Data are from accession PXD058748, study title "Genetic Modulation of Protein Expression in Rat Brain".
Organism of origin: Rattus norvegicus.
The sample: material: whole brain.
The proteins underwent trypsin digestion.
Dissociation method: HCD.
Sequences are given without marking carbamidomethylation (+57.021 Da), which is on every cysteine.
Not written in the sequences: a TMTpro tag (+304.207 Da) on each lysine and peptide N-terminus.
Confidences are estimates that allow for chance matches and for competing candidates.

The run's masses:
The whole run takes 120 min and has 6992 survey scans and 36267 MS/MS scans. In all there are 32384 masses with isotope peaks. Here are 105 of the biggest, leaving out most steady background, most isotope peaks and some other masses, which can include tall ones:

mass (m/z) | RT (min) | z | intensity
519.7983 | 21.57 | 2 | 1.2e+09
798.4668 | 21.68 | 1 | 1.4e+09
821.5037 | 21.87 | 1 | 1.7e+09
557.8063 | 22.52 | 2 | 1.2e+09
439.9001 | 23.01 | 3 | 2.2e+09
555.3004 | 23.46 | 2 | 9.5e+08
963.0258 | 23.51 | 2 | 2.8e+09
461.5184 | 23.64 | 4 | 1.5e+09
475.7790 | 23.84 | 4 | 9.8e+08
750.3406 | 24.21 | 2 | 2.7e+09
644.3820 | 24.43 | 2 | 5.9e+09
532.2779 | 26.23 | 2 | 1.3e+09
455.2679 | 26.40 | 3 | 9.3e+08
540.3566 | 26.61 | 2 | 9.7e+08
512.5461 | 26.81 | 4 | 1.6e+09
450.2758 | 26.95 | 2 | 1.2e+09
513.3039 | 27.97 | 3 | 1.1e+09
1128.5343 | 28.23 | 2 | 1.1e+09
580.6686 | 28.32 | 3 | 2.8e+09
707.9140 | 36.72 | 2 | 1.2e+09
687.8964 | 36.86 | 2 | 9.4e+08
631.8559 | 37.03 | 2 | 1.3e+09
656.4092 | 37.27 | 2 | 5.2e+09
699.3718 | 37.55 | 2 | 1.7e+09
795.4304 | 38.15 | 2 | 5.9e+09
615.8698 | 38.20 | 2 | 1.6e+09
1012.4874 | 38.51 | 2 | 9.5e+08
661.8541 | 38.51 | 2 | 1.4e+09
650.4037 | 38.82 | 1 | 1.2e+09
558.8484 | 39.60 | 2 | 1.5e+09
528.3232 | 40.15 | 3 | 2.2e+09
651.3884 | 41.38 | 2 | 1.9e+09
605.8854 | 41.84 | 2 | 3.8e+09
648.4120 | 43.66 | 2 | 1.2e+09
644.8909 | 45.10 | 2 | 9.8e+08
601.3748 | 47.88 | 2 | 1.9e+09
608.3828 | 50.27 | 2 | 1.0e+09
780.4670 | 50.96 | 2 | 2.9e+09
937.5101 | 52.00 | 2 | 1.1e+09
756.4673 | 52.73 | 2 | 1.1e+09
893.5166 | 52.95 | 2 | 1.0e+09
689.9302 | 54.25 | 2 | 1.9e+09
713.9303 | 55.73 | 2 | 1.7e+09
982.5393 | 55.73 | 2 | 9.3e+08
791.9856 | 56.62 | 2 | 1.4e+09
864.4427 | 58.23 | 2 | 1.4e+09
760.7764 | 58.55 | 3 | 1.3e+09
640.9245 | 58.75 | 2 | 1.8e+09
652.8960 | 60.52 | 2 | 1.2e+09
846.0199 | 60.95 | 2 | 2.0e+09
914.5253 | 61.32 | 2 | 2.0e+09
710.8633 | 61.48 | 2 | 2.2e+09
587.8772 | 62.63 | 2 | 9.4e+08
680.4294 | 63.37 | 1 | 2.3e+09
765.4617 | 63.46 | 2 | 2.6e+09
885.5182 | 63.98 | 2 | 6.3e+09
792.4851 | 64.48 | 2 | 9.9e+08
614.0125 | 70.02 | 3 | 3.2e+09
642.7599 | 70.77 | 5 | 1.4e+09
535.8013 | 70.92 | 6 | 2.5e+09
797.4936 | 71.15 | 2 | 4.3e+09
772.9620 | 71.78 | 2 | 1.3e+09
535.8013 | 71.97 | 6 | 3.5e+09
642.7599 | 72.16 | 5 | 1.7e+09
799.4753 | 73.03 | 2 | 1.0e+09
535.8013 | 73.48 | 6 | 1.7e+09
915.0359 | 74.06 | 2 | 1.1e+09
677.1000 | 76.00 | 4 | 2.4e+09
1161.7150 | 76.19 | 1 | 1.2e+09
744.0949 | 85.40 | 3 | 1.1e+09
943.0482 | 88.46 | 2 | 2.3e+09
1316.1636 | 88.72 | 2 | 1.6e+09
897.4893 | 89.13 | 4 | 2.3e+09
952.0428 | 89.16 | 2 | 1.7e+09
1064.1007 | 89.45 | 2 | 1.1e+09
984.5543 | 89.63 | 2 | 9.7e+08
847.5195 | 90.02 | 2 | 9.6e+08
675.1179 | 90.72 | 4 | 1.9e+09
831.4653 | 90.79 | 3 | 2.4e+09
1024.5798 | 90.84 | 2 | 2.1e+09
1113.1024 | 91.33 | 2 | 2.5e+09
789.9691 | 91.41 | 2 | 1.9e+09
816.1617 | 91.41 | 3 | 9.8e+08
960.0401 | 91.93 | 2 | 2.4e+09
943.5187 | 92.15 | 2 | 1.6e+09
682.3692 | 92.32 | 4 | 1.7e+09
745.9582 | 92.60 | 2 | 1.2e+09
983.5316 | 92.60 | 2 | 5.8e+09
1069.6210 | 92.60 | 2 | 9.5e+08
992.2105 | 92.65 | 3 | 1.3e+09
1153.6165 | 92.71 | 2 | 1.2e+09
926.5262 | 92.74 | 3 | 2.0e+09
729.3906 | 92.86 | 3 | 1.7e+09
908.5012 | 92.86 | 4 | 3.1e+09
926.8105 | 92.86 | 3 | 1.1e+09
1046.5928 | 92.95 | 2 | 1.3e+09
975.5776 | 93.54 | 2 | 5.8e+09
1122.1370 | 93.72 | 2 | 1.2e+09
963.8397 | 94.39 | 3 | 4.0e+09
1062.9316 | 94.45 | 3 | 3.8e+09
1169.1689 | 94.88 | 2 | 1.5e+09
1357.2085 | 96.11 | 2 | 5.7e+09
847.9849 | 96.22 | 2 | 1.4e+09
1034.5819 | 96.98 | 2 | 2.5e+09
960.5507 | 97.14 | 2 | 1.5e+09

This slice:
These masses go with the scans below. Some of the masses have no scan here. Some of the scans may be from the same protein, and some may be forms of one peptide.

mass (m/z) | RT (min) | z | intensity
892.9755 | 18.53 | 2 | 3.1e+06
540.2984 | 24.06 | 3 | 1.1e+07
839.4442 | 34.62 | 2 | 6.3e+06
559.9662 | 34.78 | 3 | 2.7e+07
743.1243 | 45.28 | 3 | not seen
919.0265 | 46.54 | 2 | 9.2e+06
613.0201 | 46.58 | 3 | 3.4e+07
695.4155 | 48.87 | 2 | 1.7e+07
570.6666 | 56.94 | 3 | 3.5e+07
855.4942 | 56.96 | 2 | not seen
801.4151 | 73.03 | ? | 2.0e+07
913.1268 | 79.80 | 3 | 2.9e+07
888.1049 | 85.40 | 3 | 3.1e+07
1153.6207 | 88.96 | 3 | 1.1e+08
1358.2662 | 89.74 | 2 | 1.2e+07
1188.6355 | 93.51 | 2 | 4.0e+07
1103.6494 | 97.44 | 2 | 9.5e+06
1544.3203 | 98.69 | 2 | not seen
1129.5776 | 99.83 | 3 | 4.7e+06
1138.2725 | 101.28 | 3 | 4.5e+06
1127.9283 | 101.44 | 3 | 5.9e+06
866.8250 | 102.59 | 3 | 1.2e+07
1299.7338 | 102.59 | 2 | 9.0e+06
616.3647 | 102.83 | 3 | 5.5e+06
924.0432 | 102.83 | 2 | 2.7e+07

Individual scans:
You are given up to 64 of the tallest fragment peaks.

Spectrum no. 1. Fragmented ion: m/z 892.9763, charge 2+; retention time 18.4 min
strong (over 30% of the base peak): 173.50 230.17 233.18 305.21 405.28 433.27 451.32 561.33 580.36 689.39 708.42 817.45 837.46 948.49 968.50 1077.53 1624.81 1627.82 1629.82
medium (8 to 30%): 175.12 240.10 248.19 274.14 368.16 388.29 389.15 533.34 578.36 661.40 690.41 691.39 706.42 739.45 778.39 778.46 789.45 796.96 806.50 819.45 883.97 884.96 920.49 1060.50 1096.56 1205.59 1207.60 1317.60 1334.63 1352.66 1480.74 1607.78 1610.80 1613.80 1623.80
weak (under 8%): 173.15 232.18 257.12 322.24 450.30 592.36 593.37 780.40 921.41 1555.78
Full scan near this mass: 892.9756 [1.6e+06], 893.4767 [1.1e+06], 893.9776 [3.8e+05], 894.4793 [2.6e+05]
Annotation: 451.32 -> y1 +K, 580.36 -> y2 +E, 708.42 -> y3 +Q, 837.46 -> y4 +E, 968.50 -> y5 +M, 1096.56 -> y6 +Q, 433.27 -> b1 +Q, 561.33 -> b2 +Q, 689.39 -> b3 +Q, 817.45 -> b4 +Q, 948.49 -> b5 +M, 1077.53 -> b6 +E, 1205.59 -> b7 +Q, 1334.63 -> b8 +E, 690.41 -> y3-H2O, 691.39 -> y3-NH3, 819.45 -> y4-H2O, 1207.60 -> y7-NH3, 1060.50 -> b6-NH3, 1317.60 -> b8-NH3, 405.28 -> a1, 533.34 -> a2, 661.40 -> a3, 789.45 -> a4, 920.49 -> a5, 883.97 -> p-H2O^2, 257.12 -> internal QQ, 389.15 -> internal QME, 305.21 -> cleaved tag
Possible sequences:
* QQQQMEQEK, probability 0.99

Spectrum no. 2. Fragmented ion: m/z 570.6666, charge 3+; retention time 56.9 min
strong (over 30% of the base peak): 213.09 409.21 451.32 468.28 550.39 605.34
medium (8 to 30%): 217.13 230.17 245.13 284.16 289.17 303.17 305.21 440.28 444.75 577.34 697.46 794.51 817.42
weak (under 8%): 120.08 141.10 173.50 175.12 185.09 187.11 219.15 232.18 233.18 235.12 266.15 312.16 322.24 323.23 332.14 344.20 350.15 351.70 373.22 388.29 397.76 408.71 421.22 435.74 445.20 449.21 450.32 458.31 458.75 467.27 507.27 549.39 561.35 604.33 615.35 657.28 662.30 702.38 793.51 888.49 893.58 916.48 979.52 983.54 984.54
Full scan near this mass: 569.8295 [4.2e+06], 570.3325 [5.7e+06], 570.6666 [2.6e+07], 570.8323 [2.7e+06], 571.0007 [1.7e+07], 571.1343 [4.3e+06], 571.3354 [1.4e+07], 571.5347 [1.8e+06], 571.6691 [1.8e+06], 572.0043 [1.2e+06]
Annotation: 451.32 -> y1 +K, 550.39 -> y2 +V, 697.46 -> y3 +F, 794.51 -> y4 +P, 397.76 -> y4^2, 893.58 -> y5 +V, 468.28 -> b1 +Y, 605.34 -> b2 +H, 303.17 -> b2^2, 351.70 -> b3^2 +P, 817.42 -> b4 +D, 409.21 -> b4^2, 916.48 -> b5 +V, 458.75 -> b5^2, 507.27 -> b6^2 +P, 440.28 -> a1, 577.34 -> a2, 888.49 -> a5, 185.09 -> internal PD-CO, 213.09 -> internal PD, 217.13 -> internal PF-CO, 235.12 -> internal HP, 245.13 -> internal PF, 312.16 -> internal PDV, 344.20 -> internal VPF, 350.15 -> internal HPD, 449.21 -> internal HPDV, 120.08 -> immonium F, 305.21 -> cleaved tag
Possible sequences:
* YHPDVPFVK, probability 0.99

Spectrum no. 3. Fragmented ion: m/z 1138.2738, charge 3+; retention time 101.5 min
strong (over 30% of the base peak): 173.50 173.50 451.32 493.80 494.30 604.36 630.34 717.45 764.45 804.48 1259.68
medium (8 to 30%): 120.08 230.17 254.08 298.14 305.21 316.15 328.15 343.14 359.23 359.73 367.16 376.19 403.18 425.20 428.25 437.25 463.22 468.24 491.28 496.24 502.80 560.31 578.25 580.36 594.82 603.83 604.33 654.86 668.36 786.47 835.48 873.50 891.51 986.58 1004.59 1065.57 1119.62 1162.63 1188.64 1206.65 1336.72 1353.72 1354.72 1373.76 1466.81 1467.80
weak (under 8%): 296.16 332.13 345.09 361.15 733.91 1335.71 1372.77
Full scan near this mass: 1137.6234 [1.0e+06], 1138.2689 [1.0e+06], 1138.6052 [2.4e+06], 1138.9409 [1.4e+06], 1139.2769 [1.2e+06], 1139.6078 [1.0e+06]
Annotation: 451.32 -> y1 +K, 580.36 -> y2 +E, 764.45 -> y4 +PS, 835.48 -> y5 +A, 1065.57 -> y7 +TE, 1162.63 -> y8 +P, 1259.68 -> y9 +P, 630.34 -> y9^2, 1372.77 -> y10 +L, 491.28 -> b2 +GE, 604.36 -> b3 +L, 717.45 -> b4 +L, 804.48 -> b5 +S, 891.51 -> b6 +S, 1004.59 -> b7 +L, 1119.62 -> b8 +D, 1206.65 -> b9 +S, 1353.72 -> b10 +F, 1466.81 -> b11 +L, 786.47 -> b5-H2O, 873.50 -> b6-H2O, 986.58 -> b7-H2O, 1188.64 -> b9-H2O, 1335.71 -> b10-H2O, 296.16 -> internal PPT, 298.14 -> internal EAP, 316.15 -> internal SLD, 328.15 -> internal PTE, 343.14 -> internal CSL-H2O, 361.15 -> internal CSL, 376.19 -> internal FLD, 403.18 -> internal SSLD, 425.20 -> internal PPTE, 463.22 -> internal LDSF, 496.24 -> internal PPTEA, 120.08 -> immonium F, 305.21 -> cleaved tag, 1336.72 -> b10-H2O isotope, 1354.72 -> b10 isotope, 1373.76 -> y10 isotope, 1467.80 -> b11 isotope
Possible sequences:
* GELLSSLDSFLDCSLVLPPTEAPSEK, probability 0.99

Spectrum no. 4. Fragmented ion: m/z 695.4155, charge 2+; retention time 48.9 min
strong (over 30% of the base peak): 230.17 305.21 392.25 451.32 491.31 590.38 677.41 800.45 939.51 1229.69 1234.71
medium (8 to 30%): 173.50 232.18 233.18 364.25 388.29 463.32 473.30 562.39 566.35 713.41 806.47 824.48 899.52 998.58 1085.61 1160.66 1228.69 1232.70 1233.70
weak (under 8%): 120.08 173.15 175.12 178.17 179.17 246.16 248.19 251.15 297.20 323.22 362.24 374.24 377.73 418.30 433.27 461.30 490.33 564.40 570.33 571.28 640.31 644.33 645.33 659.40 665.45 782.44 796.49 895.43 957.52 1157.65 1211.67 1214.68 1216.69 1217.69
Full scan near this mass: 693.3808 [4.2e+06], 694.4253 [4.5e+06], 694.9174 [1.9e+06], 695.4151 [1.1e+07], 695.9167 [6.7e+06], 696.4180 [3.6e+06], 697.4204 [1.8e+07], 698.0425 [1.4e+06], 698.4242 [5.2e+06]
Annotation: 451.32 -> y1 +K, 566.35 -> y2 +D, 713.41 -> y3 +F, 800.45 -> y4 +S, 899.52 -> y5 +V, 998.58 -> y6 +V, 392.25 -> b1 +S, 491.31 -> b2 +V, 590.38 -> b3 +V, 677.41 -> b4 +S, 824.48 -> b5 +F, 939.51 -> b6 +D, 782.44 -> y4-H2O, 473.30 -> b2-H2O, 659.40 -> b4-H2O, 806.47 -> b5-H2O, 364.25 -> a1, 463.32 -> a2, 562.39 -> a3, 796.49 -> a5, 120.08 -> immonium F, 305.21 -> cleaved tag
Possible sequences:
* SVVSFDK, probability 0.99

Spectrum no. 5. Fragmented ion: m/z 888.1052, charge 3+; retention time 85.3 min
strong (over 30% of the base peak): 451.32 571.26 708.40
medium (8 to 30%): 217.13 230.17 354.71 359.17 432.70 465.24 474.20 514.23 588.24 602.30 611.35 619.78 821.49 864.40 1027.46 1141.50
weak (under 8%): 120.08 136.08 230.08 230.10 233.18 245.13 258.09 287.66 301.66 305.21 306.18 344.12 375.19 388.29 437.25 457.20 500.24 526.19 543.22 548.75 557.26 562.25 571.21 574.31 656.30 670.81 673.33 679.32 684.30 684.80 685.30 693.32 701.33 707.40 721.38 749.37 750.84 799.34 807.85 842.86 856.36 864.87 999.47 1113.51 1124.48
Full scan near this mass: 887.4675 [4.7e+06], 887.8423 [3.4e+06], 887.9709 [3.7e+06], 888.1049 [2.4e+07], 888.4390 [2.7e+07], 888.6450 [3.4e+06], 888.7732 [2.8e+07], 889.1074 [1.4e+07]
Annotation: 451.32 -> y1 +K, 611.35 -> y2 +C, 306.18 -> y2^2, 708.40 -> y3 +P, 354.71 -> y3^2, 821.49 -> y4 +I, 465.24 -> b1 +C, 602.30 -> b2 +H, 301.66 -> b2^2, 749.37 -> b3 +F, 375.19 -> b3^2, 864.40 -> b4 +D, 432.70 -> b4^2, 1027.46 -> b5 +Y, 514.23 -> b5^2, 1141.50 -> b6 +N, 571.26 -> b6^2, 619.78 -> b7^2 +P, 693.32 -> b8^2 +F, 807.85 -> b10^2 +ND, 864.87 -> b11^2 +N, 1124.48 -> b6-NH3, 562.25 -> b6-H2O^2, 684.80 -> b8-NH3^2, 799.34 -> b10-NH3^2, 856.36 -> b11-NH3^2, 437.25 -> a1, 574.31 -> a2, 721.38 -> a3, 999.47 -> a5, 1113.51 -> a6, 217.13 -> internal PF-CO, 230.08 -> internal ND, 230.10 -> internal PC-CO, 245.13 -> internal PF, 258.09 -> internal PC, 344.12 -> internal NDN, 359.17 -> internal NPF, 457.20 -> internal NDNL, 474.20 -> internal PFND, 588.24 -> internal PFNDN, 701.33 -> internal PFNDNL, 120.08 -> immonium F, 136.08 -> immonium Y, 305.21 -> cleaved tag, 685.30 -> b8-NH3^2 isotope
Possible sequences:
* CHFDYNPFNDNLIPCK, probability 0.99

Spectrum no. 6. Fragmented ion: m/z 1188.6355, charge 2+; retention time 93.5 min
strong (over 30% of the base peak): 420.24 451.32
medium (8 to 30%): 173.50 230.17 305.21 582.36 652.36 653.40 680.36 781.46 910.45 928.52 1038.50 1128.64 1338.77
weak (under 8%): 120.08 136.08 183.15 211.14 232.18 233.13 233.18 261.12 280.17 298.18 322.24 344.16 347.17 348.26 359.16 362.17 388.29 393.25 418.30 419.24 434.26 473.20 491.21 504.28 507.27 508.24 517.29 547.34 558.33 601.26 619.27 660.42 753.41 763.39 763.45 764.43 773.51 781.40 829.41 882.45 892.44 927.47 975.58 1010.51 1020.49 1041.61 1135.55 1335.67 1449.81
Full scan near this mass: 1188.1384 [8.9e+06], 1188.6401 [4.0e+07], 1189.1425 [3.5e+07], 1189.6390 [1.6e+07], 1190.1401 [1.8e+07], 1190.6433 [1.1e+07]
Annotation: 451.32 -> y1 +K, 582.36 -> y2 +M, 653.40 -> y3 +A, 781.46 -> y4 +Q, 928.52 -> y5 +F, 1041.61 -> y6 +L, 1128.64 -> y7 +S, 1338.77 -> y9 +PI, 420.24 -> b1 +D, 517.29 -> b2 +P, 680.36 -> b3 +Y, 781.40 -> b4 +T, 910.45 -> b5 +E, 1038.50 -> b6 +Q, 1135.55 -> b7 +P, 1335.67 -> b9 +IS, 763.45 -> y4-H2O, 764.43 -> y4-NH3, 1449.81 -> y10-NH3, 763.39 -> b4-H2O, 892.44 -> b5-H2O, 1020.49 -> b6-H2O, 652.36 -> a3, 753.41 -> a4, 882.45 -> a5, 1010.51 -> a6, 183.15 -> internal PI-CO, 211.14 -> internal PI, 233.13 -> internal PY-CO, 261.12 -> internal PY, 280.17 -> internal PIS-H2O, 298.18 -> internal PIS, 344.16 -> internal PYT-H2O, 347.17 -> internal FQA, 359.16 -> internal TEQ, 362.17 -> internal PYT, 491.21 -> internal PYTE, 558.33 -> internal PISLF, 619.27 -> internal PYTEQ, 120.08 -> immonium F, 136.08 -> immonium Y, 305.21 -> cleaved tag
Possible sequences:
* DPYTEQPISLFQAMK, probability 0.99

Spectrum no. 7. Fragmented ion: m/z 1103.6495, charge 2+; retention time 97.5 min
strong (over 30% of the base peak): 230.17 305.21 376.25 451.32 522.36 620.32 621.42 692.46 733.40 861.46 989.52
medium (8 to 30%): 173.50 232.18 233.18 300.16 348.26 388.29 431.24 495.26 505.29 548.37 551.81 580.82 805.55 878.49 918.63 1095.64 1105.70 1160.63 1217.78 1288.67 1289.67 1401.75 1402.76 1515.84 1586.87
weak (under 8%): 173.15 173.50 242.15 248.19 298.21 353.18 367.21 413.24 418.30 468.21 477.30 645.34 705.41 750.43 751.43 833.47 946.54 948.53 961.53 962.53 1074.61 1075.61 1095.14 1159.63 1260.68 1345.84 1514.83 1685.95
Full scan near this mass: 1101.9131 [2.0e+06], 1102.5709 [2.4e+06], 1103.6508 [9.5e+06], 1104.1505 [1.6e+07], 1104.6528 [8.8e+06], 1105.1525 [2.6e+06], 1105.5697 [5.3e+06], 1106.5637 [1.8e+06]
Annotation: 451.32 -> y1 +K, 522.36 -> y2 +A, 621.42 -> y3 +V, 692.46 -> y4 +A, 805.55 -> y5 +L, 918.63 -> y6 +L, 1217.78 -> y9 +LGE, 1345.84 -> y10 +Q, 376.25 -> b1 +A, 505.29 -> b2 +E, 620.32 -> b3 +D, 733.40 -> b4 +L, 861.46 -> b5 +Q, 989.52 -> b6 +Q, 1159.63 -> b8 +LG, 1288.67 -> b9 +E, 1401.75 -> b10 +L, 1514.83 -> b11 +L, 348.26 -> a1, 477.30 -> a2, 705.41 -> a4, 833.47 -> a5, 961.53 -> a6, 1260.68 -> a9, 1095.14 -> p-NH3^2, 242.15 -> internal LQ, 298.21 -> internal LLA, 300.16 -> internal LGE, 413.24 -> internal LGEL, 305.21 -> cleaved tag, 962.53 -> a6 isotope, 1160.63 -> b8 isotope, 1289.67 -> b9 isotope
Possible sequences:
* AEDLQQLGELLAVAK, probability 0.99

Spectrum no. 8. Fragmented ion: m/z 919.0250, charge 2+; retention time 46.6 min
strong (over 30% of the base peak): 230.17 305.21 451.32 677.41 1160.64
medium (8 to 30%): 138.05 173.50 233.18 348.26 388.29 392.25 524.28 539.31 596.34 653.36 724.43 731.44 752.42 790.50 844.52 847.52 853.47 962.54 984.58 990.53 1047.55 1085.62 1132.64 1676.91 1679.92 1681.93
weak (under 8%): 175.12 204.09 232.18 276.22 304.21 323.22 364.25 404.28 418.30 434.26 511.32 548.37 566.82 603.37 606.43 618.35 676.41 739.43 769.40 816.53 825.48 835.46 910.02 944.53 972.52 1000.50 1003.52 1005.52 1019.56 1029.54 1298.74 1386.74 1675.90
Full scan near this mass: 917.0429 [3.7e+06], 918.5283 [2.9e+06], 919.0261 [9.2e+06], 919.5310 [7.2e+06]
Annotation: 451.32 -> y1 +K, 677.41 -> y3 +PE, 790.50 -> y4 +L, 847.52 -> y5 +G, 984.58 -> y6 +H, 1085.62 -> y7 +T, 1298.74 -> y10 +GGV, 392.25 -> b1 +S, 539.31 -> b2 +F, 596.34 -> b3 +G, 653.36 -> b4 +G, 752.42 -> b5 +V, 853.47 -> b6 +T, 990.53 -> b7 +H, 1047.55 -> b8 +G, 524.28 -> b8^2, 1160.64 -> b9 +L, 1386.74 -> b11 +PE, 835.46 -> b6-H2O, 972.52 -> b7-H2O, 1029.54 -> b8-H2O, 364.25 -> a1, 511.32 -> a2, 724.43 -> a5, 825.48 -> a6, 962.54 -> a7, 1019.56 -> a8, 1132.64 -> a9, 910.02 -> p-H2O^2, 305.21 -> cleaved tag
Possible sequences:
* SFGGVTHGLPEK, probability 0.99

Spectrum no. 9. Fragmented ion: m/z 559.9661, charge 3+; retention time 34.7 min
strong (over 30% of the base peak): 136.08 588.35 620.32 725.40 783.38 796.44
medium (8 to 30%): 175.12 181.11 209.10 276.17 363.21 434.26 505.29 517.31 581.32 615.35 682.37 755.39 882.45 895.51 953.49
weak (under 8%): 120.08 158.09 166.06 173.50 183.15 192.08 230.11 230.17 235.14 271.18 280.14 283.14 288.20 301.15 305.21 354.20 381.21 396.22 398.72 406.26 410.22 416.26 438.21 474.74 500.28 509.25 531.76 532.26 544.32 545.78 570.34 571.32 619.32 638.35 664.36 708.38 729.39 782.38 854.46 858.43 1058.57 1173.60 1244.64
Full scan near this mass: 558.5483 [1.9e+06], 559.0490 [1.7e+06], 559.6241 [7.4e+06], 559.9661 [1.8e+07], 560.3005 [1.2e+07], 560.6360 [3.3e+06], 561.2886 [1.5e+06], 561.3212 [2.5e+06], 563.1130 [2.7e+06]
Annotation: 175.12 -> y1 +R, 288.20 -> y2 +L, 416.26 -> y3 +Q, 517.31 -> y4 +T, 588.35 -> y5 +A, 725.40 -> y6 +H, 363.21 -> y6^2, 796.44 -> y7 +A, 398.72 -> y7^2, 895.51 -> y8 +V, 1058.57 -> y9 +Y, 1173.60 -> y10 +D, 1244.64 -> y11 +A, 434.26 -> b1 +E, 505.29 -> b2 +A, 620.32 -> b3 +D, 783.38 -> b4 +Y, 882.45 -> b5 +V, 953.49 -> b6 +A, 545.78 -> b7^2 +H, 158.09 -> y1-NH3, 271.18 -> y2-NH3, 500.28 -> y4-NH3, 570.34 -> y5-H2O, 571.32 -> y5-NH3, 708.38 -> y6-NH3, 354.20 -> y6-H2O^2, 406.26 -> a1, 755.39 -> a4, 854.46 -> a5, 181.11 -> internal AH-CO, 209.10 -> internal AH, 230.11 -> internal TQ, 280.14 -> internal AHA, 283.14 -> internal ATQ-H2O, 301.15 -> internal ATQ, 438.21 -> internal HATQ, 136.08 -> immonium Y, 305.21 -> cleaved tag
Possible sequences:
* EADYVAHATQLR, probability 0.99

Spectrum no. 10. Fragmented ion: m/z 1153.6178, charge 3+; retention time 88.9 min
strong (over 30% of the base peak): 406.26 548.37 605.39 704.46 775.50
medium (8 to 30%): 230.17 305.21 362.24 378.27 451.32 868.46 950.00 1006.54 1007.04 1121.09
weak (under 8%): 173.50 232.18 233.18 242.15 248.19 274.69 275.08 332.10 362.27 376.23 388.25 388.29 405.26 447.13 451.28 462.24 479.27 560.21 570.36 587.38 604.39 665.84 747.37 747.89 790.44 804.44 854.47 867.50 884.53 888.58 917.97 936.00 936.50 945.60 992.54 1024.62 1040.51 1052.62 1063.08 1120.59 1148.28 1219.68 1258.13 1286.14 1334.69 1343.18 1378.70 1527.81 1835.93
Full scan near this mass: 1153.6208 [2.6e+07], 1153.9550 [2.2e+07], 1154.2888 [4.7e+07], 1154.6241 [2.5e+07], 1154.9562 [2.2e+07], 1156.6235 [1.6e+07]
Annotation: 451.32 -> y1 +K, 548.37 -> y2 +P, 274.69 -> y2^2, 605.39 -> y3 +G, 704.46 -> y4 +V, 775.50 -> y5 +A, 388.25 -> y5^2, 888.58 -> y6 +I, 945.60 -> y7 +G, 1219.68 -> y9 +CN, 406.26 -> b1 +T, 884.53 -> b5, 1052.62 -> b7 +PA, 747.89 -> b11^2, 804.44 -> b12^2 +L, 868.46 -> b13^2 +Q, 950.00 -> b14^2 +Y, 1006.54 -> b15^2 +I, 1063.08 -> b16^2 +L, 1120.59 -> b17^2 +D, 1286.14 -> b20^2 +CNG, 587.38 -> y3-H2O, 867.50 -> b5-NH3, 378.27 -> a1, 1024.62 -> a7, 242.15 -> internal LQ, 275.08 -> internal CN, 332.10 -> internal CNG, 447.13 -> internal DCNG, 479.27 -> internal PPQR, 305.21 -> cleaved tag, 1007.04 -> b15^2 isotope, 1121.09 -> b17^2 isotope
Possible sequences:
* TPPQRPAPQGCLQYILDCNGIAVGPK, probability 0.99

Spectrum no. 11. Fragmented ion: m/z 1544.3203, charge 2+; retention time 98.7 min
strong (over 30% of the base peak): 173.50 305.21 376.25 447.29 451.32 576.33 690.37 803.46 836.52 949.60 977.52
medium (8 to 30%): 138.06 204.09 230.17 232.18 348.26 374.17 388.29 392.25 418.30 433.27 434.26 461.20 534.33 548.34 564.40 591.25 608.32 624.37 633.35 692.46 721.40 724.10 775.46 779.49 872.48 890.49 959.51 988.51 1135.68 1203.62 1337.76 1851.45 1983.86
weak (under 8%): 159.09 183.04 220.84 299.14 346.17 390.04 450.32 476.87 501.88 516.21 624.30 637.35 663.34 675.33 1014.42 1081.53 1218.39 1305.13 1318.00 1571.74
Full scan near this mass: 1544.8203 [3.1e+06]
Annotation: 451.32 -> y1 +K, 564.40 -> y2 +I, 692.46 -> y3 +Q, 779.49 -> y4 +S, 836.52 -> y5 +G, 949.60 -> y6 +L, 1135.68 -> y7 +W, 376.25 -> b1 +A, 447.29 -> b2 +A, 576.33 -> b3 +E, 633.35 -> b4 +G, 690.37 -> b5 +G, 803.46 -> b6 +L, 890.49 -> b7 +S, 977.52 -> b8 +S, 1203.62 -> b10 +PE, 872.48 -> b7-H2O, 959.51 -> b8-H2O, 348.26 -> a1, 548.34 -> a3, 775.46 -> a6, 374.17 -> internal PEF, 461.20 -> internal SPEF, 159.09 -> immonium W, 305.21 -> cleaved tag
Possible sequences:
* AAEGGLSSPEFSELCIWLGSQIK, probability 0.99

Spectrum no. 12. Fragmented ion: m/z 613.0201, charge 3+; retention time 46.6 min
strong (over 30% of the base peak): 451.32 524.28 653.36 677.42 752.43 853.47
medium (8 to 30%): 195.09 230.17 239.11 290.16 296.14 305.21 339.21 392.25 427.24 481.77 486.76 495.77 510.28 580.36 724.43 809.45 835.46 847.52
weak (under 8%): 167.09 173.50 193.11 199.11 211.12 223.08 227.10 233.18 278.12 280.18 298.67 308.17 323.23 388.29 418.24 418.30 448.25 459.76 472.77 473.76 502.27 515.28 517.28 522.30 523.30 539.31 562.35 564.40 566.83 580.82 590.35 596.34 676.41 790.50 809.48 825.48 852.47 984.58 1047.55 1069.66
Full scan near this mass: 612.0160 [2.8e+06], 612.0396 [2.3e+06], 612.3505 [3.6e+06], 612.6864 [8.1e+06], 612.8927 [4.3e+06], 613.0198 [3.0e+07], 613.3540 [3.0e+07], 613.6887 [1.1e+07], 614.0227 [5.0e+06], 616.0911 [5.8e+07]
The same neutral mass as scan 8, in a different charge state and at about the same time. Shared peaks include that scan's b6, b8, b8^2, y1, y3, y4, y5 and y6.
Annotation: 451.32 -> y1 +K, 580.36 -> y2 +E, 677.42 -> y3 +P, 339.21 -> y3^2, 790.50 -> y4 +L, 847.52 -> y5 +G, 984.58 -> y6 +H, 392.25 -> b1 +S, 539.31 -> b2 +F, 596.34 -> b3 +G, 653.36 -> b4 +G, 752.43 -> b5 +V, 853.47 -> b6 +T, 495.77 -> b7^2 +H, 1047.55 -> b8 +G, 524.28 -> b8^2, 580.82 -> b9^2 +L, 562.35 -> y2-H2O, 835.46 -> b6-H2O, 486.76 -> b7-H2O^2, 515.28 -> b8-H2O^2, 724.43 -> a5, 825.48 -> a6, 167.09 -> internal HG-CO, 195.09 -> internal HG, 199.11 -> internal PE-CO, 211.12 -> internal TH-CO, 227.10 -> internal PE, 239.11 -> internal TH, 278.12 -> internal THG-H2O, 296.14 -> internal THG, 308.17 -> internal HGL, 305.21 -> cleaved tag
Possible sequences:
* SFGGVTHGLPEK, probability 0.99

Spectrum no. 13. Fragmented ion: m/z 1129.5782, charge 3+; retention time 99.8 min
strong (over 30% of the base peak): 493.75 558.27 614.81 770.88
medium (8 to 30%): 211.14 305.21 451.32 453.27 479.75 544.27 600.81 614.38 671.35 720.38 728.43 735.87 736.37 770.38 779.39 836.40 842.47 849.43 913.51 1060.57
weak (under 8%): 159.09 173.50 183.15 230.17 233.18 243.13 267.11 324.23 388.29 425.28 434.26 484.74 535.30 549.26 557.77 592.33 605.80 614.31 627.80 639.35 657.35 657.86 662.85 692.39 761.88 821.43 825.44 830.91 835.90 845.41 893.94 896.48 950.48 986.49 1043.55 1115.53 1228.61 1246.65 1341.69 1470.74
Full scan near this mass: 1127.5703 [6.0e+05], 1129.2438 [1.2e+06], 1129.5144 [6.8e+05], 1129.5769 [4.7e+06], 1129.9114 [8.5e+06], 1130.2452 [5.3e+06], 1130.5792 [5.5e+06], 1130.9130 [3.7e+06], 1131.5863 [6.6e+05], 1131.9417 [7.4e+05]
Annotation: 451.32 -> y1 +K, 614.38 -> y2 +Y, 728.43 -> y3 +N, 842.47 -> y4 +N, 913.51 -> y5 +A, 1060.57 -> y6 +F, 1246.65 -> y7 +W, 434.26 -> b1 +E, 535.30 -> b2 +T, 592.33 -> b3 +G, 720.38 -> b4 +Q, 849.43 -> b5 +E, 986.49 -> b6 +H, 493.75 -> b6^2, 1115.53 -> b7 +E, 558.27 -> b7^2, 1228.61 -> b8 +L, 614.81 -> b8^2, 1341.69 -> b9 +I, 671.35 -> b9^2, 1470.74 -> b10 +E, 735.87 -> b10^2, 779.39 -> b11^2 +S, 825.44 -> y4-NH3, 896.48 -> y5-NH3, 1043.55 -> y6-NH3, 736.37 -> y9-NH3^2, 950.48 -> y13-NH3^2, 484.74 -> b6-H2O^2, 549.26 -> b7-H2O^2, 605.80 -> b8-H2O^2, 770.38 -> b11-H2O^2, 835.90 -> b12-H2O^2, 692.39 -> a4, 821.43 -> a5, 183.15 -> internal PL-CO, 211.14 -> internal PL, 243.13 -> internal EL, 267.11 -> internal EH, 324.23 -> internal PLL, 453.27 -> internal PLLE, 639.35 -> internal PLLEW, 159.09 -> immonium W, 305.21 -> cleaved tag, 770.88 -> b11-H2O^2 isotope, 836.40 -> b12-H2O^2 isotope
Possible sequences:
* ETGQEHELIESMPLLEWFANNYK, probability 0.99

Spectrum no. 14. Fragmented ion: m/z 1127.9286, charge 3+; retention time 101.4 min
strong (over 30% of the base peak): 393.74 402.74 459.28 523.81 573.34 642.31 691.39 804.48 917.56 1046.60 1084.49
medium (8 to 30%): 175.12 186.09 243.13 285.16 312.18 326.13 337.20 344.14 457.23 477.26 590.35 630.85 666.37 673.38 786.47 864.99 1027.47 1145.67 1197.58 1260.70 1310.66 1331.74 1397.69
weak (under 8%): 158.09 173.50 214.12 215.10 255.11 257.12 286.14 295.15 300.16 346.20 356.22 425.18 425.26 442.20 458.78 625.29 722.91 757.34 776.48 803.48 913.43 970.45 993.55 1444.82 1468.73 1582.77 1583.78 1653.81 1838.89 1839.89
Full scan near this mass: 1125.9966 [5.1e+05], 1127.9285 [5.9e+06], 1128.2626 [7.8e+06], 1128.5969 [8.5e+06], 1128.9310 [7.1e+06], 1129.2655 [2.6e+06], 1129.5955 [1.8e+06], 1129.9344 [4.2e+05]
Annotation: 175.12 -> y1 +R, 312.18 -> y2 +H, 425.26 -> y3 +I, 642.31 -> y5 +GC, 757.34 -> y6 +D, 913.43 -> y8 +GV, 970.45 -> y9 +G, 1027.47 -> y10 +G, 1084.49 -> y11 +G, 1197.58 -> y12 +L, 1310.66 -> y13 +L, 1397.69 -> y14 +S, 1468.73 -> y15 +A, 1582.77 -> y16 +N, 1653.81 -> y17 +A, 1838.89 -> y19 +NA, 477.26 -> b2 +GD, 590.35 -> b3 +I, 691.39 -> b4 +T, 804.48 -> b5 +L, 917.56 -> b6 +L, 1046.60 -> b7 +E, 1145.67 -> b8 +V, 1260.70 -> b9 +D, 1331.74 -> b10 +A, 1444.82 -> b11 +I, 158.09 -> y1-NH3, 295.15 -> y2-NH3, 625.29 -> y5-NH3, 673.38 -> b4-H2O, 786.47 -> b5-H2O, 776.48 -> a5, 186.09 -> internal NA, 214.12 -> internal VN, 215.10 -> internal VD, 243.13 -> internal LE, 257.12 -> internal NAA, 285.16 -> internal VNA, 286.14 -> internal VDA, 300.16 -> internal DAI, 326.13 -> internal EVD-H2O, 344.14 -> internal EVD, 356.22 -> internal LLE, 457.23 -> internal LEVD, 1583.78 -> y16 isotope, 1839.89 -> y19 isotope
Possible sequences:
* GDITLLEVDAIVNAANASLLGGGGVDGCIHR, probability 0.99

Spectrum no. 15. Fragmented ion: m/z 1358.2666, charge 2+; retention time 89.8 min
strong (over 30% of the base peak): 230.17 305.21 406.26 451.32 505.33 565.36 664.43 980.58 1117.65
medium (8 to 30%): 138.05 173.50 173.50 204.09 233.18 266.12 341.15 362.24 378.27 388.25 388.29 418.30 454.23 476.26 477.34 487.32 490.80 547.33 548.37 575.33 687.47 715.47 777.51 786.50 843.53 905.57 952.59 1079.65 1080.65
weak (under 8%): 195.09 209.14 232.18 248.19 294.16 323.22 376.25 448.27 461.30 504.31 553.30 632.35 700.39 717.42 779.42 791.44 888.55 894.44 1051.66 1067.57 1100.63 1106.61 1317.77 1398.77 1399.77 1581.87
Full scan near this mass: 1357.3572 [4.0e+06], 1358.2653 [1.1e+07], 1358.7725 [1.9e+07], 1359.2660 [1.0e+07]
Annotation: 451.32 -> y1 +K, 565.36 -> y2 +N, 664.43 -> y3 +V, 777.51 -> y4 +L, 905.57 -> y5 +Q, 1117.65 -> y7 +PD, 1317.77 -> y9 +SL, 406.26 -> b1 +T, 505.33 -> b2 +V, 715.47 -> b4 +PL, 786.50 -> b5 +A, 843.53 -> b6 +G, 980.58 -> b7 +H, 1079.65 -> b8 +V, 1398.77 -> b11 +GFD, 888.55 -> y5-NH3, 1100.63 -> y7-NH3, 487.32 -> b2-H2O, 378.27 -> a1, 477.34 -> a2, 687.47 -> a4, 952.59 -> a7, 1051.66 -> a8, 195.09 -> internal GH, 266.12 -> internal AGH, 294.16 -> internal GHV, 341.15 -> internal PDQ, 454.23 -> internal LPDQ, 476.26 -> internal PLAGH, 553.30 -> internal PDQLV, 575.33 -> internal PLAGHV, 305.21 -> cleaved tag, 1080.65 -> b8 isotope, 1399.77 -> b11 isotope
Possible sequences:
* TVPLAGHVGFDSLPDQLVNK, probability 0.99

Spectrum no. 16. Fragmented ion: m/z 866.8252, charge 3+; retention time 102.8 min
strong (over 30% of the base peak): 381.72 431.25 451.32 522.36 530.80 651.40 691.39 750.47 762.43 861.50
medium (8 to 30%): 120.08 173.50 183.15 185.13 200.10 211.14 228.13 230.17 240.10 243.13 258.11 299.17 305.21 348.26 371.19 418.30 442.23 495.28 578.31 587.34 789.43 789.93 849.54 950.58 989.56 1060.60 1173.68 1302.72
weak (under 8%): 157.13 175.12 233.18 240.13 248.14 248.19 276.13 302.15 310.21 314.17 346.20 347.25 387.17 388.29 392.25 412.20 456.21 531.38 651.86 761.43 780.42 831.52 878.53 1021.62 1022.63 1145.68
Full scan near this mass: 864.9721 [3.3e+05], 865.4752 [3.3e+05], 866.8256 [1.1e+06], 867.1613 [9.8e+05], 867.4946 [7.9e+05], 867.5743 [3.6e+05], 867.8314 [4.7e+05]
Annotation: 451.32 -> y1 +K, 522.36 -> y2 +A, 651.40 -> y3 +E, 750.47 -> y4 +V, 849.54 -> y5 +V, 950.58 -> y6 +T, 1021.62 -> y7 +A, 392.25 -> b1 +S, 578.31 -> b3 +GE, 691.39 -> b4 +L, 762.43 -> b5 +A, 861.50 -> b6 +V, 989.56 -> b7 +Q, 1060.60 -> b8 +A, 1173.68 -> b9 +L, 1302.72 -> b10 +E, 831.52 -> y5-H2O, 761.43 -> y11-NH3^2, 431.25 -> b2-H2O, 1145.68 -> a9, 157.13 -> internal LA-CO, 185.13 -> internal LA, 200.10 -> internal QA, 228.13 -> internal VQ, 240.10 -> internal EQ-H2O, 243.13 -> internal EL, 248.14 -> internal QF-CO, 258.11 -> internal EQ, 276.13 -> internal QF, 299.17 -> internal AVQ, 314.17 -> internal ELA, 371.19 -> internal LEQ, 442.23 -> internal QALE, 120.08 -> immonium F, 305.21 -> cleaved tag, 1022.63 -> y7 isotope
Possible sequences:
* SGELAVQALEQFATVVEAK, probability 0.99

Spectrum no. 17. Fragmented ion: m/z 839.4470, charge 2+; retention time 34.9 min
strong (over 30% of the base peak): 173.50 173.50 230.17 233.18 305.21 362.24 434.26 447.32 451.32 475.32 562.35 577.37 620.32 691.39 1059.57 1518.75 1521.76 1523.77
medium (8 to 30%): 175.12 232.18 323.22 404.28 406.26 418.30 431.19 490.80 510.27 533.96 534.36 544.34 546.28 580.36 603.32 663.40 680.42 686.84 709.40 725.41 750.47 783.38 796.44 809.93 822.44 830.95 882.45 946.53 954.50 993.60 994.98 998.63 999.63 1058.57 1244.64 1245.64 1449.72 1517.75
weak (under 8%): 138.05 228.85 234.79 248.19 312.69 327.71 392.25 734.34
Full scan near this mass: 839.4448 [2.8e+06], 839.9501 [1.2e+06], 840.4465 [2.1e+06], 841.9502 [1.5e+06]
The same neutral mass as scan 9, in a different charge state and at about the same time. Shared peaks include that scan's b3, b4, b5, y1, y6, y7, y9 and y11.
Annotation: 175.12 -> y1 +R, 725.41 -> y6, 796.44 -> y7 +A, 1058.57 -> y9 +YV, 1244.64 -> y11 +AD, 434.26 -> b1 +E, 620.32 -> b3 +AD, 783.38 -> b4 +Y, 882.45 -> b5 +V, 686.84 -> b10-H2O^2, 406.26 -> a1, 305.21 -> cleaved tag
Possible sequences:
* EADYVAHATQLR, probability 0.90

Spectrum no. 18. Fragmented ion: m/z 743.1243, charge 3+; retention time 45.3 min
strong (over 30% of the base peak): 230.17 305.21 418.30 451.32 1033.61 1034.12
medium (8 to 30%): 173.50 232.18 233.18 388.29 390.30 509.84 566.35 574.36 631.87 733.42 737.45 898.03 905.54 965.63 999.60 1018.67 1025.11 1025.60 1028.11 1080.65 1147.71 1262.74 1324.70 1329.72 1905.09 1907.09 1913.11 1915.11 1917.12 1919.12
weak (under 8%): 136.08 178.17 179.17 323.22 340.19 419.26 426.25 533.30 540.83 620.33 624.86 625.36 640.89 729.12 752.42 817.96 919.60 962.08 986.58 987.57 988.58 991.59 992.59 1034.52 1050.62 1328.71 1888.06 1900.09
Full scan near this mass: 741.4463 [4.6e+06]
Annotation: 451.32 -> y1 +K, 919.60 -> y5, 1018.67 -> y6 +V, 509.84 -> y6^2, 1147.71 -> y7 +E, 574.36 -> y7^2, 1262.74 -> y8 +D, 631.87 -> y8^2, 905.54 -> y10^2 +KD, 418.30 -> b1 +L, 965.63 -> b3 +KD, 1080.65 -> b4 +D, 540.83 -> b4^2, 390.30 -> a1, 737.45 -> p-NH3^3, 305.21 -> cleaved tag
Possible sequences:
* LKDDEVAQLRK, probability 0.99

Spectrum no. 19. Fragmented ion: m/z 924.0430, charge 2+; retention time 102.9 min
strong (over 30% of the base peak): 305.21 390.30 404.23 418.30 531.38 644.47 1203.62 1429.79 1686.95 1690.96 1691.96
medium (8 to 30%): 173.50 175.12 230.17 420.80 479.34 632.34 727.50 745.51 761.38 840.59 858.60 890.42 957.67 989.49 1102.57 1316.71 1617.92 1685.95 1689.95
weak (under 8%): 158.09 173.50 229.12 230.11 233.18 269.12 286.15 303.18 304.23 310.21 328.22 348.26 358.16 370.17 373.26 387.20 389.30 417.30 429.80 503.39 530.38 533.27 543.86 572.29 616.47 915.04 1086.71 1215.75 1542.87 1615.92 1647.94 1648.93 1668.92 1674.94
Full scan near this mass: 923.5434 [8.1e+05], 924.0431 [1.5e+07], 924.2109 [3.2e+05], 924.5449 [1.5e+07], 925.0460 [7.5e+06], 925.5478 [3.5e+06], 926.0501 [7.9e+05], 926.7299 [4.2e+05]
Annotation: 175.12 -> y1 +R, 303.18 -> y2 +Q, 404.23 -> y3 +T, 533.27 -> y4 +E, 632.34 -> y5 +V, 761.38 -> y6 +E, 890.42 -> y7 +E, 989.49 -> y8 +V, 1102.57 -> y9 +I, 1203.62 -> y10 +T, 1316.71 -> y11 +I, 1429.79 -> y12 +L, 418.30 -> b1 +I, 531.38 -> b2 +L, 644.47 -> b3 +I, 745.51 -> b4 +T, 858.60 -> b5 +I, 957.67 -> b6 +V, 1086.71 -> b7 +E, 1215.75 -> b8 +E, 158.09 -> y1-NH3, 286.15 -> y2-NH3, 387.20 -> y3-NH3, 727.50 -> b4-H2O, 840.59 -> b5-H2O, 390.30 -> a1, 503.39 -> a2, 616.47 -> a3, 915.04 -> p-H2O^2, 229.12 -> internal VE, 230.11 -> internal TQ, 310.21 -> internal LIT-H2O, 328.22 -> internal LIT, 358.16 -> internal VEE, 305.21 -> cleaved tag
Possible sequences:
* ILITIVEEVETQR, probability 0.99

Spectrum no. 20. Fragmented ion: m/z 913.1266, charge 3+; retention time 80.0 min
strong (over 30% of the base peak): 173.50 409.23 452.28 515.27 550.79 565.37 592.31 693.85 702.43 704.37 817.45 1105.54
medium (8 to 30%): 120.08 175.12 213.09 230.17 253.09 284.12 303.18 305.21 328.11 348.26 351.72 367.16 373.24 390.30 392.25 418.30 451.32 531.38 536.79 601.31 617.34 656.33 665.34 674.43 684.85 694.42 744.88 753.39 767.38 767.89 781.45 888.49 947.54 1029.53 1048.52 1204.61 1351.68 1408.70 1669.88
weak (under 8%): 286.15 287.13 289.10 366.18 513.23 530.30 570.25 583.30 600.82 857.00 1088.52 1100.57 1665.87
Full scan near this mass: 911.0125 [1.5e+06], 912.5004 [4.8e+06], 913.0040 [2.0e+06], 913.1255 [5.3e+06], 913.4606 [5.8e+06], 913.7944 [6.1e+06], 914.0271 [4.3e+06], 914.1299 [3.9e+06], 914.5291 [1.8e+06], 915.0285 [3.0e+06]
Annotation: 175.12 -> y1 +R, 303.18 -> y2 +Q, 530.30 -> y4 +NI, 617.34 -> y5 +S, 704.37 -> y6 +S, 888.49 -> y8 +AL, 1048.52 -> y9 +C, 1105.54 -> y10 +G, 1204.61 -> y11 +V, 1351.68 -> y12 +F, 1408.70 -> y13 +G, 452.28 -> b1 +F, 565.37 -> b2 +L, 702.43 -> b3 +H, 351.72 -> b3^2, 817.45 -> b4 +D, 409.23 -> b4^2, 1029.53 -> b6 +PD, 515.27 -> b6^2, 1100.57 -> b7 +A, 550.79 -> b7^2, 601.31 -> b8^2 +T, 665.34 -> b9^2 +Q, 693.85 -> b10^2 +G, 767.38 -> b11^2 +F, 286.15 -> y2-NH3, 1088.52 -> y10-NH3, 592.31 -> b8-H2O^2, 656.33 -> b9-H2O^2, 684.85 -> b10-H2O^2, 674.43 -> a3, 213.09 -> internal DP, 253.09 -> internal HD, 284.12 -> internal PDA, 287.13 -> internal TQG, 289.10 -> internal GCA, 328.11 -> internal DPD, 366.18 -> internal LHD, 513.23 -> internal PDATQ, 570.25 -> internal PDATQG, 120.08 -> immonium F, 305.21 -> cleaved tag, 767.89 -> b11^2 isotope
Possible sequences:
* FLHDPDATQGFVGCALSSNIQR, probability 0.95

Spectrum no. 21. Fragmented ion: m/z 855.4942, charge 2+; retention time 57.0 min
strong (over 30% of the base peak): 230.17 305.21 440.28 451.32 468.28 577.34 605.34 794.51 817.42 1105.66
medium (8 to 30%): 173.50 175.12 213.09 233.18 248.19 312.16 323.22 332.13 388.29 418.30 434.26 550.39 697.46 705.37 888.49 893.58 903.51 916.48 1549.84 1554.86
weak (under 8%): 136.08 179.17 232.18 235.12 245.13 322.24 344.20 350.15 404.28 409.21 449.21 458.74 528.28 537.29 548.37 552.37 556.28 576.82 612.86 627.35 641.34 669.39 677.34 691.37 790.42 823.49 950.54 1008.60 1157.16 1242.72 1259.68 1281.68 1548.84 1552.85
Same neutral mass as scan 2, at another charge and at about the same time. Shared peaks include that scan's b4^2, b5, b5^2, y1, y2, y3, y4 and y5.
Annotation: 451.32 -> y1 +K, 550.39 -> y2 +V, 697.46 -> y3 +F, 794.51 -> y4 +P, 893.58 -> y5 +V, 1008.60 -> y6 +D, 1105.66 -> y7 +P, 1242.72 -> y8 +H, 468.28 -> b1 +Y, 605.34 -> b2 +H, 817.42 -> b4 +PD, 409.21 -> b4^2, 916.48 -> b5 +V, 458.74 -> b5^2, 1259.68 -> b8 +PFV, 612.86 -> y8-H2O^2, 440.28 -> a1, 577.34 -> a2, 888.49 -> a5, 213.09 -> internal PD, 235.12 -> internal HP, 245.13 -> internal PF, 312.16 -> internal PDV, 344.20 -> internal VPF, 350.15 -> internal HPD, 449.21 -> internal HPDV, 556.28 -> internal PDVPF, 136.08 -> immonium Y, 305.21 -> cleaved tag
Possible sequences:
* YHPDVPFVK, probability 0.99

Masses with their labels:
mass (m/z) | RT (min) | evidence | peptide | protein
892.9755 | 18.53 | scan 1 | QQQQMEQEK | Plec
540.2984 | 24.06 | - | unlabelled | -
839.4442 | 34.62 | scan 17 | EADYVAHATQLR | Hebp1
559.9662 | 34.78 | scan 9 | EADYVAHATQLR | Hebp1
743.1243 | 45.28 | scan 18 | LKDDEVAQLRK | Ldhb
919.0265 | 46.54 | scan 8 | SFGGVTHGLPEK | Acadvl
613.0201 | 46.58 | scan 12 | SFGGVTHGLPEK | Acadvl
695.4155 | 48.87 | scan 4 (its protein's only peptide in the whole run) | SVVSFDK | Safb (rests on one peptide)
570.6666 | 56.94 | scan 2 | YHPDVPFVK | Slc4a1
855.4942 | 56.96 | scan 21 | YHPDVPFVK | Slc4a1
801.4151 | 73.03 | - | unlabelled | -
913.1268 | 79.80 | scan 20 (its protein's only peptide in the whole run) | FLHDPDATQGFVGCALSSNIQR | Selenbp1 (rests on one peptide)
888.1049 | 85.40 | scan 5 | CHFDYNPFNDNLIPCK | Pals2
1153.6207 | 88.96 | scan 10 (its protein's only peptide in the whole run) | TPPQRPAPQGCLQYILDCNGIAVGPK | Syn2 (rests on one peptide)
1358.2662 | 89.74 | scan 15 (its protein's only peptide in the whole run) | TVPLAGHVGFDSLPDQLVNK | Septin6 (rests on one peptide)
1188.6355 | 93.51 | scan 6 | DPYTEQPISLFQAMK | Plec
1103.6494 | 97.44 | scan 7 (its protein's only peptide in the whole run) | AEDLQQLGELLAVAK | Ppp1r3g (rests on one peptide)
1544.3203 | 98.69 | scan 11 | AAEGGLSSPEFSELCIWLGSQIK | Fam98b
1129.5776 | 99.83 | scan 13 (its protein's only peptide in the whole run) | ETGQEHELIESMPLLEWFANNYK | Etf1 (rests on one peptide)
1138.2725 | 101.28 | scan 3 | GELLSSLDSFLDCSLVLPPTEAPSEK | Slc4a1
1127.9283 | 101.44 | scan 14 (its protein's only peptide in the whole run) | GDITLLEVDAIVNAANASLLGGGGVDGCIHR | Macrod2 (rests on one peptide)
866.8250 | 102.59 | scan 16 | SGELAVQALEQFATVVEAK | Acadvl
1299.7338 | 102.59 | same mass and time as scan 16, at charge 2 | SGELAVQALEQFATVVEAK | Acadvl
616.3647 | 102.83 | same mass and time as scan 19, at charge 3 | ILITIVEEVETQR | Plec
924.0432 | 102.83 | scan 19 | ILITIVEEVETQR | Plec

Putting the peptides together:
- Scans 1, 6 and 19: 3 peptides of Plectin (Plec, P30427). These scans cover residues 2677-2685, 3427-3439 and 3913-3927 of its 4687 residues.
- Scans 2, 3 and 21: 2 peptides of Band 3 anion transport protein (Slc4a1, P23562). These scans cover residues 318-343 and 834-842 of its 927 residues.
- Scans 8, 12 and 16: 2 peptides of Very long-chain specific acyl-CoA dehydrogenase, mitochondrial (Acadvl, P45953). These scans cover residues 287-298 and 532-550 of its 655 residues.